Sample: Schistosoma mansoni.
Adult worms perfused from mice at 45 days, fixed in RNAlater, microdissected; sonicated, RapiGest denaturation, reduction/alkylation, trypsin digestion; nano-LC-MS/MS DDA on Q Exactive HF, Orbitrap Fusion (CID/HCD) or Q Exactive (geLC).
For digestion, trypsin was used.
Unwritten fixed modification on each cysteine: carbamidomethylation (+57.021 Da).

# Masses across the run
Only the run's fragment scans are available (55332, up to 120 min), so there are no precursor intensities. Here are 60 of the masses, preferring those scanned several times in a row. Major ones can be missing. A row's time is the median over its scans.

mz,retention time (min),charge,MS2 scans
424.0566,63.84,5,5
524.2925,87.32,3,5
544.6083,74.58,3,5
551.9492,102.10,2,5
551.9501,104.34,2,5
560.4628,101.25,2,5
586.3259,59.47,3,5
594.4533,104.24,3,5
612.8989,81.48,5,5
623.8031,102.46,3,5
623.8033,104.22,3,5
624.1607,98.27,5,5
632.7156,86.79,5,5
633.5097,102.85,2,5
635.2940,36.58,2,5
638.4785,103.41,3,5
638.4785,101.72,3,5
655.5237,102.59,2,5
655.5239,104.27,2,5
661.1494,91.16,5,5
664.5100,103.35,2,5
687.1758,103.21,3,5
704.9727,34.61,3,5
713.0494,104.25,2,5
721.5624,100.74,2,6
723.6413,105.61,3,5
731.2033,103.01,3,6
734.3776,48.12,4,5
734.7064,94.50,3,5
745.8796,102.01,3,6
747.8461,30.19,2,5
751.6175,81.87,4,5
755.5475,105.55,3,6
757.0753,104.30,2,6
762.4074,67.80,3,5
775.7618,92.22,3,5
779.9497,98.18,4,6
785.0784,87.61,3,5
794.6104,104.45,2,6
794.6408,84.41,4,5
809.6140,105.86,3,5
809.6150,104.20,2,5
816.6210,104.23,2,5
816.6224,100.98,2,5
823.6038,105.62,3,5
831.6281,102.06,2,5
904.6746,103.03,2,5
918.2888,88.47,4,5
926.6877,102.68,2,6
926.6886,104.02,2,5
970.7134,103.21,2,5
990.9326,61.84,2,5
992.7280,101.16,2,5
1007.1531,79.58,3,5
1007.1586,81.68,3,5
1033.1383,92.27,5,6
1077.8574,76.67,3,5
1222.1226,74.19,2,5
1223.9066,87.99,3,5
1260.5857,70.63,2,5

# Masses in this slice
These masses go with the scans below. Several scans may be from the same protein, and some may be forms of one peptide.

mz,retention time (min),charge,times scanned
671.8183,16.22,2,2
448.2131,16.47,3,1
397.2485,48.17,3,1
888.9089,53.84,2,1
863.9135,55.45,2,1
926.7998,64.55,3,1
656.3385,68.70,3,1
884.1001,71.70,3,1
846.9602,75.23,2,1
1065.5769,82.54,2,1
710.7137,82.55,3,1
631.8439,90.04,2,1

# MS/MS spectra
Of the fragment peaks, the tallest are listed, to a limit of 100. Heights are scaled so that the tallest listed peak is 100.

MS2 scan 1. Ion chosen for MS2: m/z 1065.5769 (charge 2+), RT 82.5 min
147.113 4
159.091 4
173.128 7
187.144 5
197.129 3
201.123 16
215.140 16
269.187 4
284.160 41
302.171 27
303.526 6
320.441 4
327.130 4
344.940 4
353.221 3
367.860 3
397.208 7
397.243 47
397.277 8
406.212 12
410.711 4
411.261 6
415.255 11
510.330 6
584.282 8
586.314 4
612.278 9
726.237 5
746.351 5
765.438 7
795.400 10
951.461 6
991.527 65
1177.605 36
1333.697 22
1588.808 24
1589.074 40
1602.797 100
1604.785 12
What each peak is: 147.113 [y1 +K] | 406.212 [y3 +CV] | 765.438 [y6 +LFV] | 991.527 [y8 +PE] | 1177.605 [y9 +W] | 1333.697 [y11 +GV] | 1602.797 [y14 +PGD] | 201.123 [b2 +TV] | 302.171 [b3 +T] | 415.255 [b4 +L] | 284.160 [b3-H2O] | 397.243 [b4-H2O] | 510.330 [b5-H2O] | 173.128 [a2] | 187.144 [int. TL-CO] | 197.129 [int. TL-H2O] | 215.140 [int. TL] | 327.130 [int. PGDG] | 612.278 [int. PGDGVW] | 746.351 [int. PELFVC] | 159.091 [W immonium]
Putative peptide: TVTLLPGDGVWPELFVCVK
Estimated confidence: 90%
Protein: Isocitrate dehydrogenase [NAD] subunit, mitochondrial (A0A3Q0KCX7)

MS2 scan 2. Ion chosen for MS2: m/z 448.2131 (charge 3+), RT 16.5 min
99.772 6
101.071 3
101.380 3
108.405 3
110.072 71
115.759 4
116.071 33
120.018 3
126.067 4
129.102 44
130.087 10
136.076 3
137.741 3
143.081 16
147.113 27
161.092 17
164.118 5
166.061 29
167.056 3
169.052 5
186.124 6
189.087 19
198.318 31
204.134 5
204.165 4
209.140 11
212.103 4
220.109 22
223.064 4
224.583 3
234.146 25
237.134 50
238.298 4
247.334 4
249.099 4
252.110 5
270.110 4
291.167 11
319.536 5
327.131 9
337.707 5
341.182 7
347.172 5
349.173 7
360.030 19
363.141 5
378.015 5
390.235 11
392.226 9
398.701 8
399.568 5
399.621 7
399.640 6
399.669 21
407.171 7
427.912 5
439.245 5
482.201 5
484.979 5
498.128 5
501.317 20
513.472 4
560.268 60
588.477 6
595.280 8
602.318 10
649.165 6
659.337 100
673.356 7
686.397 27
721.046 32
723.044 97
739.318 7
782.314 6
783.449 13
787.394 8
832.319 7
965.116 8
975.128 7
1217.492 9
What each peak is: 147.113 [y1 +K] | 234.146 [y2 +S] | 349.173 [y3 +D] | 560.268 [y5 +PN] | 673.356 [y6 +L] | 787.394 [y7 +N] | 189.087 [b2 +ST] | 129.102 [y1-H2O] | 130.087 [y1-NH3] | 327.131 [b6-NH3++] | 161.092 [a2] | 482.201 [int. TEHN] | 110.072 [H immonium]
Putative peptide: STTEHNLPNDSK
Estimated confidence: 99%
Protein: Tripeptidyl-peptidase 2 (A0A5K4EMY1)
Further peaks fit a co-eluting peptide: VHGPDVSGK, 2+, precursor 448.24. Ions: 204.134 [y2] | 237.134 [b2] | 291.167 [y3] | 390.235 [y4] | 602.318 [y6] | 659.337 [y7]

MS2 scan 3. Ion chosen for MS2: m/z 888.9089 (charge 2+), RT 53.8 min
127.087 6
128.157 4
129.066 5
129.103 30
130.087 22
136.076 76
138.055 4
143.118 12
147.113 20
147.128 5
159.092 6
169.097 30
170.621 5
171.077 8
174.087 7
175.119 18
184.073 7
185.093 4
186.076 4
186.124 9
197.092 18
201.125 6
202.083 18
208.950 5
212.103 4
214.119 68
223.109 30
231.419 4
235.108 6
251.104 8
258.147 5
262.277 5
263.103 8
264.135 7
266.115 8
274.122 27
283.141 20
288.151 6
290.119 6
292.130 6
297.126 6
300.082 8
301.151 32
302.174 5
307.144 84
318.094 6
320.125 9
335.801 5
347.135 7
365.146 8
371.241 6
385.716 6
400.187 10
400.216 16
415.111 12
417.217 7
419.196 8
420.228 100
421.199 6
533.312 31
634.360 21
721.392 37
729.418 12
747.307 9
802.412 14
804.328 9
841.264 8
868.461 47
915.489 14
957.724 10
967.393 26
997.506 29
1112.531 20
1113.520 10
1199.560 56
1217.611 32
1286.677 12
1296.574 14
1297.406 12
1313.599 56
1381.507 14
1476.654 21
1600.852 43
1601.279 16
What each peak is: 147.113 [y1 +K] | 307.144 [y2 +C] | 420.228 [y3 +L] | 533.312 [y4 +I] | 634.360 [y5 +T] | 721.392 [y6 +S] | 868.461 [y7 +F] | 997.506 [y8 +E] | 1112.531 [y9 +D] | 1199.560 [y10 +S] | 1313.599 [y11 +N] | 214.119 [b2 +VN] | 301.151 [b3 +S] | 129.103 [y1-H2O] | 130.087 [y1-NH3] | 290.119 [y2-NH3] | 1296.574 [y11-NH3] | 197.092 [b2-NH3] | 283.141 [b3-H2O] | 186.124 [a2] | 174.087 [int. NS-CO] | 184.073 [int. NS-H2O] | 202.083 [int. NS] | 223.109 [int. SY-CO] | 235.108 [int. FS] | 251.104 [int. SY] | 274.122 [int. LC] | 302.174 [int. STI] | 347.135 [int. NSY-H2O] | 365.146 [int. NSY] | 136.076 [Y immonium]
Putative peptide: VNSYNSDEFSTILCK
Estimated confidence: 99%
Protein: Tripeptidyl-peptidase 2 (A0A5K4EMY1)

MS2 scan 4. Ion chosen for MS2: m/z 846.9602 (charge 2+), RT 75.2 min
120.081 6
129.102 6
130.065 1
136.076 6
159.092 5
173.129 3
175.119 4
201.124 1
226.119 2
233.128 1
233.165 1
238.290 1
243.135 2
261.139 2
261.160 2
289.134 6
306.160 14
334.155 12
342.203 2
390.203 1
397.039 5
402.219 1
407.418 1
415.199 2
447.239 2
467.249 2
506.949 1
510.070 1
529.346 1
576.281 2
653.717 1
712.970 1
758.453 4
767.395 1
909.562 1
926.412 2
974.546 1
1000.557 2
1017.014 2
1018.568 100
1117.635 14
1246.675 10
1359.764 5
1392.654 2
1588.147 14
What each peak is: 175.119 [y1 +R] | 529.346 [y5] | 758.453 [y8 +GAT] | 1018.568 [y10 +PY] | 1117.635 [y11 +V] | 1246.675 [y12 +E] | 1359.764 [y13 +I] | 334.155 [b2 +WF] | 447.239 [b3 +I] | 576.281 [b4 +E] | 1000.557 [y10-H2O] | 306.160 [a2] | 233.165 [int. FI-CO] | 243.135 [int. IE] | 261.160 [int. FI] | 342.203 [int. IEV] | 390.203 [int. FIE] | 120.081 [F immonium] | 136.076 [Y immonium] | 159.092 [W immonium]
Putative peptide: WFIEVPYGATAGILR
Estimated confidence: 99%
Protein: Tripeptidyl-peptidase 2 (A0A5K4EMY1)

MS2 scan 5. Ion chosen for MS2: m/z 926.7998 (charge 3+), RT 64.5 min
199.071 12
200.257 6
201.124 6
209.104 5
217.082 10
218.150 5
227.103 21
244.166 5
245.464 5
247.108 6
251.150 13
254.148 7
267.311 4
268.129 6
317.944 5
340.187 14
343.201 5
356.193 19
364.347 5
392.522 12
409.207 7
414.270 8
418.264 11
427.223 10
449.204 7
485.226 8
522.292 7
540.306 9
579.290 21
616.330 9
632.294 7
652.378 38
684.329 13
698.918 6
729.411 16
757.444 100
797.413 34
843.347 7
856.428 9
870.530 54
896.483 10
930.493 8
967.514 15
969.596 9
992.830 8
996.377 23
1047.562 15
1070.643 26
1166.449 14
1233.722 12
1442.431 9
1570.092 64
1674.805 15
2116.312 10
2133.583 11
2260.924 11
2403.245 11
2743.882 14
What each peak is: 356.193 [y3 +HIS] | 427.223 [y4 +A] | 684.329 [y6 +EQ] | 797.413 [y7 +L] | 896.483 [y8 +V] | 967.514 [y9 +A] | 1674.805 [y15] | 414.270 [b4] | 251.150 [b5++ +S] | 616.330 [b6 +D] | 729.411 [b7 +I] | 930.493 [b10 +GGS] | 201.124 [y2-H2O] | 449.204 [int. FTEA]
Putative peptide: KALTSDIGGSSSTTQFTEAVLEQAHIS
Estimated confidence: 90%
Protein: Isocitrate dehydrogenase [NAD] subunit, mitochondrial (A0A3Q0KCX7)

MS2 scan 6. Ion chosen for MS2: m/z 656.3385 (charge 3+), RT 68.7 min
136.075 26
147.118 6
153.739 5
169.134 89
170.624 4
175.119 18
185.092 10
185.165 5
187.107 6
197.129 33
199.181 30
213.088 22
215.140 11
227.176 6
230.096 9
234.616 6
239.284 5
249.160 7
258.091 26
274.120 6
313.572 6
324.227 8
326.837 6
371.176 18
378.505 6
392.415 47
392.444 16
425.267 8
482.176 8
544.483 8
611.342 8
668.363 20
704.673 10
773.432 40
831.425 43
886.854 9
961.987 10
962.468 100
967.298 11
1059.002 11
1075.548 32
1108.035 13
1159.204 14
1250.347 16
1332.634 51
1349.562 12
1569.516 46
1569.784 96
What each peak is: 175.119 [y1 +R] | 425.267 [y3 +HI] | 611.342 [y4 +W] | 668.363 [y5 +G] | 831.425 [y6 +Y] | 962.468 [y7 +M] | 1075.548 [y8 +I] | 1332.634 [y10 +PC] | 227.176 [b2 +LL] | 324.227 [b3 +P] | 199.181 [a2] | 371.176 [int. PCI] | 136.075 [Y immonium]
Putative peptide: LLPVPDPCIMYGWHIR
Estimated confidence: 99%
Protein: Tripeptidyl-peptidase 2 (A0A5K4EMY1)

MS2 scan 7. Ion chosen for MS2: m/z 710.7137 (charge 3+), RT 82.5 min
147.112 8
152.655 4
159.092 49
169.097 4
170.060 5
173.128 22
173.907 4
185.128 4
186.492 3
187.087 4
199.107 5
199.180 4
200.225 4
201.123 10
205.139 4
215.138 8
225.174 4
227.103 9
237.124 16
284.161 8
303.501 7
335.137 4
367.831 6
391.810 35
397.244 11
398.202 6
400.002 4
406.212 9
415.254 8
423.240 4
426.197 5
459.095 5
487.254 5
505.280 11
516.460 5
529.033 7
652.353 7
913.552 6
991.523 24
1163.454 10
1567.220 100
The same neutral mass as scan 1, at another charge and at about the same time. Shared peaks include that scan's b2, b4, y1, y3 and y8.
What each peak is: 147.112 [y1 +K] | 406.212 [y3 +CV] | 505.280 [y4 +V] | 652.353 [y5 +F] | 991.523 [y8 +PEL] | 201.123 [b2 +TV] | 415.254 [b4 +TL] | 487.254 [y8-H2O++] | 284.161 [b3-H2O] | 397.244 [b4-H2O] | 173.128 [a2] | 426.197 [int. PGDGV] | 159.092 [W immonium]
Putative peptide: TVTLLPGDGVWPELFVCVK
Estimated confidence: 90%
Protein: Isocitrate dehydrogenase [NAD] subunit, mitochondrial (A0A3Q0KCX7)

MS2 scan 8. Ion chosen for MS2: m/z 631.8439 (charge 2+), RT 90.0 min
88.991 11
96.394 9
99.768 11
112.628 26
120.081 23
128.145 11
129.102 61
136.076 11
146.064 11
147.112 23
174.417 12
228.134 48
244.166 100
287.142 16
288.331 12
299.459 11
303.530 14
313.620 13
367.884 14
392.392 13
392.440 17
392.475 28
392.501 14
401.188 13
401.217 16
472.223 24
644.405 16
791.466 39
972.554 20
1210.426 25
What each peak is: 147.112 [y1 +K] | 244.166 [y2 +P] | 791.466 [y7] | 287.142 [b2 +(ac)-MI] | 401.188 [b3 +N] | 472.223 [b4 +A] | 129.102 [y1-H2O] | 146.064 [a1] | 120.081 [F immonium]
Putative peptide: (ac)-MINAFSSLLPK
Estimated confidence: 99%
Protein: Tripeptidyl-peptidase 2 (A0A5K4EMY1)

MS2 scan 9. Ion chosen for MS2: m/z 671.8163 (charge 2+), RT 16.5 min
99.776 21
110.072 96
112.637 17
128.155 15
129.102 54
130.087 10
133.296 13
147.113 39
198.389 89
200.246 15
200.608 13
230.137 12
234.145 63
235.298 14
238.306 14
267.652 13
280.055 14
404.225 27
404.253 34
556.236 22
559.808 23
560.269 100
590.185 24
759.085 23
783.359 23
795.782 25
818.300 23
Same neutral mass as scan 2, at another charge and at about the same time. Recurring here: scan 2's y1, y2 and y5.
What each peak is: 147.113 [y1 +K] | 234.145 [y2 +S] | 560.269 [y5 +PND] | 556.236 [b5] | 783.359 [b7 +NL] | 129.102 [y1-H2O] | 130.087 [y1-NH3] | 110.072 [H immonium]
Putative peptide: STTEHNLPNDSK
Estimated confidence: 90%
Protein: Tripeptidyl-peptidase 2 (A0A5K4EMY1)

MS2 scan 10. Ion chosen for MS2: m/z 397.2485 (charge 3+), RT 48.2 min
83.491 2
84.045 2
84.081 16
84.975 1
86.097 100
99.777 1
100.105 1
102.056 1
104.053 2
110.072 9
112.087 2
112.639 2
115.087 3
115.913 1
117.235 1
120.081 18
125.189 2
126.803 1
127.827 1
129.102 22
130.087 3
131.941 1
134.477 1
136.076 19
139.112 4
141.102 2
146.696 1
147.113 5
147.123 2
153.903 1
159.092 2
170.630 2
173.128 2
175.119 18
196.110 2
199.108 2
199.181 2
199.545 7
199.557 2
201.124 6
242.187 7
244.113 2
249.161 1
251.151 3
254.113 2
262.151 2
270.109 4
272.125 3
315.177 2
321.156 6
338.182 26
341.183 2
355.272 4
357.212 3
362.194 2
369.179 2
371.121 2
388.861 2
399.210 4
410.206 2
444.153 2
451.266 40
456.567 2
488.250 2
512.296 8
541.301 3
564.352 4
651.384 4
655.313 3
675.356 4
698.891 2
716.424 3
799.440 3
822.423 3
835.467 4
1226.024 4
What each peak is: 175.119 [y1 +R] | 338.182 [y2 +Y] | 451.266 [y3 +I] | 564.352 [y4 +L] | 651.384 [y5 +S] | 835.467 [y7 +PS] | 242.187 [b2 +LK] | 355.272 [b3 +I] | 321.156 [y2-NH3] | 173.128 [int. SL-CO] | 201.124 [int. SL] | 254.113 [int. PSS-H2O] | 272.125 [int. PSS] | 84.081 [K-NH3 immonium] | 86.097 [L/I immonium] | 112.087 [R-NH3 immonium] | 136.076 [Y immonium]
Putative peptide: LKIPSSLIYR
Estimated confidence: 99%
Protein: Tripeptidyl-peptidase 2 (A0A5K4EMY1)

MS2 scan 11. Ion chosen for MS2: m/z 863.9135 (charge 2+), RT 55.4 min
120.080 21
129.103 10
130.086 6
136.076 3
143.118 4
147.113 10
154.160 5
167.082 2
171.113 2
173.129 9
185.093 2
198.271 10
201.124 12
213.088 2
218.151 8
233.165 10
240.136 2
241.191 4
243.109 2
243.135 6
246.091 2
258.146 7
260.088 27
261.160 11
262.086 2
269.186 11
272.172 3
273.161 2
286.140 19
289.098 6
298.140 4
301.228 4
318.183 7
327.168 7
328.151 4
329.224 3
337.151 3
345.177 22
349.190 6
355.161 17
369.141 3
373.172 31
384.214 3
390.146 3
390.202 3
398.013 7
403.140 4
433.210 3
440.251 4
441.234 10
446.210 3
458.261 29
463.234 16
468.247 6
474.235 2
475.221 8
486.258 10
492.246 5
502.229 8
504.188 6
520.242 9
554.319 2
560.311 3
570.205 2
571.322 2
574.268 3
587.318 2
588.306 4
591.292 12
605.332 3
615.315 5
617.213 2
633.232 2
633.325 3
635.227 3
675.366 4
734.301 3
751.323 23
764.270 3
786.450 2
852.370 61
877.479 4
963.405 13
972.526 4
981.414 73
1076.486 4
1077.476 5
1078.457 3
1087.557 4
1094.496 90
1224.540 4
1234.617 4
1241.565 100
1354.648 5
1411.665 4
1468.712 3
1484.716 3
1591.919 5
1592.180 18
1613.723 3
What each peak is: 147.113 [y1 +K] | 218.151 [y2 +A] | 349.190 [y3 +M] | 463.234 [y4 +N] | 591.292 [y5 +Q] | 751.323 [y6 +C] | 852.370 [y7 +T] | 981.414 [y8 +E] | 1094.496 [y9 +L] | 1241.565 [y10 +F] | 1354.648 [y11 +L] | 1411.665 [y12 +G] | 1613.723 [y14 +SD] | 201.124 [b2 +LS] | 373.172 [b4 +DG] | 486.258 [b5 +L] | 633.325 [b6 +F] | 129.103 [y1-H2O] | 130.086 [y1-NH3] | 446.210 [y4-NH3] | 574.268 [y5-NH3] | 734.301 [y6-NH3] | 963.405 [y8-H2O] | 1076.486 [y9-H2O] | 1077.476 [y9-NH3] | 1224.540 [y10-NH3] | 298.140 [b3-H2O] | 355.161 [b4-H2O] | 468.247 [b5-H2O] | 615.315 [b6-H2O] | 173.129 [a2] | 345.177 [a4] | 458.261 [a5] | 605.332 [a6] | 143.118 [int. GL-CO] | 171.113 [int. GL] | 233.165 [int. LF-CO] | 243.109 [int. QN] | 243.135 [int. LE] | 246.091 [int. NM] | 260.088 [int. SDG] | 261.160 [int. LF] | 262.086 [int. TC] | 286.140 [int. DGL] | 289.098 [int. CQ] | 318.183 [int. GLF] | 390.146 [int. TCQ] | 390.202 [int. FLE] | 403.140 [int. CQN] | 433.210 [int. DGLF] | 504.188 [int. TCQN] | 120.080 [F immonium]
Putative peptide: LSDGLFLETCQNMAK
Estimated confidence: 99%
Protein: Isocitrate dehydrogenase [NAD] subunit, mitochondrial (A0A3Q0KCX7)

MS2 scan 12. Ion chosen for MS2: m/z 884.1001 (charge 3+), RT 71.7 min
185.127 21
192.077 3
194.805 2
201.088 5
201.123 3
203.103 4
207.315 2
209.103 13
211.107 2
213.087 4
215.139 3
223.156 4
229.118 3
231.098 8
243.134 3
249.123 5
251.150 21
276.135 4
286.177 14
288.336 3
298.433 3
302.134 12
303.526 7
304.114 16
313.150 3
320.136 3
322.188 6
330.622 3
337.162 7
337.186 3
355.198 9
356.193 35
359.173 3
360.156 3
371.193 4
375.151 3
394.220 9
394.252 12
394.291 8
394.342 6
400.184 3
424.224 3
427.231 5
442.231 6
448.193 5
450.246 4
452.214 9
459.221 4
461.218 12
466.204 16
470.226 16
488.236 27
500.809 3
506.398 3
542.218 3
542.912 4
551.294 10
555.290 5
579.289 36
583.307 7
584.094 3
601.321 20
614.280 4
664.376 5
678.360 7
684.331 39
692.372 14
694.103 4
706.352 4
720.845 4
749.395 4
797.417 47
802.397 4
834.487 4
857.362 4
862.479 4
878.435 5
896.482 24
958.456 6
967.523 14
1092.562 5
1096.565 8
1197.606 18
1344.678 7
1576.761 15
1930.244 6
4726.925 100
Compared with scan 5, the neutral mass is about 128.10 Da lighter. Shared peaks include scan 5's y3, y4, y6, y7, y8 and y9. Shifted by that mass: scan 5's b4 to 286.177 (b3 here), b6 to 488.236 (b5 here), b7 to 601.321 (b6 here), b10 to 802.397 (b9 here).
What each peak is: 356.193 [y3 +HIS] | 427.231 [y4 +A] | 555.290 [y5 +Q] | 684.331 [y6 +E] | 797.417 [y7 +L] | 896.482 [y8 +V] | 967.523 [y9 +A] | 1096.565 [y10 +E] | 1197.606 [y11 +T] | 1344.678 [y12 +F] | 185.127 [b2 +AL] | 286.177 [b3 +T] | 488.236 [b5 +SD] | 601.321 [b6 +I] | 802.397 [b9 +GGS] | 201.123 [y2-H2O] | 355.198 [b4-H2O] | 470.226 [b5-H2O] | 583.307 [b6-H2O] | 958.456 [b11-H2O] | 302.134 [int. TEA] | 304.114 [int. TSD] | 322.188 [int. AHI] | 337.162 [int. QAH] | 371.193 [int. LEQ] | 442.231 [int. LEQA] | 450.246 [int. QAHI] | 466.204 [int. EQAH]
Putative peptide: ALTSDIGGSSSTTQFTEAVLEQAHIS
Estimated confidence: 99%
Protein: Isocitrate dehydrogenase [NAD] subunit, mitochondrial (A0A3Q0KCX7)

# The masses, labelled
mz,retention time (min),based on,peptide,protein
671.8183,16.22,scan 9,STTEHNLPNDSK,Tripeptidyl-peptidase 2 (A0A5K4EMY1)
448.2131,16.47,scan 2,STTEHNLPNDSK,Tripeptidyl-peptidase 2 (A0A5K4EMY1)
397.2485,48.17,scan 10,LKIPSSLIYR,Tripeptidyl-peptidase 2 (A0A5K4EMY1)
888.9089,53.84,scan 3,VNSYNSDEFSTILCK,Tripeptidyl-peptidase 2 (A0A5K4EMY1)
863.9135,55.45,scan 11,LSDGLFLETCQNMAK,"Isocitrate dehydrogenase [NAD] subunit, mitochondrial (A0A3Q0KCX7)"
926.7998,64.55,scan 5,KALTSDIGGSSSTTQFTEAVLEQAHIS,"Isocitrate dehydrogenase [NAD] subunit, mitochondrial (A0A3Q0KCX7)"
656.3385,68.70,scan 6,LLPVPDPCIMYGWHIR,Tripeptidyl-peptidase 2 (A0A5K4EMY1)
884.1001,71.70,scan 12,ALTSDIGGSSSTTQFTEAVLEQAHIS,"Isocitrate dehydrogenase [NAD] subunit, mitochondrial (A0A3Q0KCX7)"
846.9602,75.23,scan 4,WFIEVPYGATAGILR,Tripeptidyl-peptidase 2 (A0A5K4EMY1)
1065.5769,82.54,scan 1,TVTLLPGDGVWPELFVCVK,"Isocitrate dehydrogenase [NAD] subunit, mitochondrial (A0A3Q0KCX7)"
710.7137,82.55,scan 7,TVTLLPGDGVWPELFVCVK,"Isocitrate dehydrogenase [NAD] subunit, mitochondrial (A0A3Q0KCX7)"
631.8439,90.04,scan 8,(ac)-MINAFSSLLPK,Tripeptidyl-peptidase 2 (A0A5K4EMY1)

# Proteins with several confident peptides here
- Scans 1, 5, 7, 11 and 12: 4 peptides of Isocitrate dehydrogenase [NAD] subunit, mitochondrial (A0A3Q0KCX7). These scans cover residues 40-58, 213-227 and 346-372 of its 372 residues.
- Scans 2, 3, 4, 6, 8, 9 and 10: 6 peptides of Tripeptidyl-peptidase 2 (A0A5K4EMY1). These scans cover residues 1-11, 630-639, 717-732, 996-1010, 1723-1734 and 1743-1757 of its 2237 residues.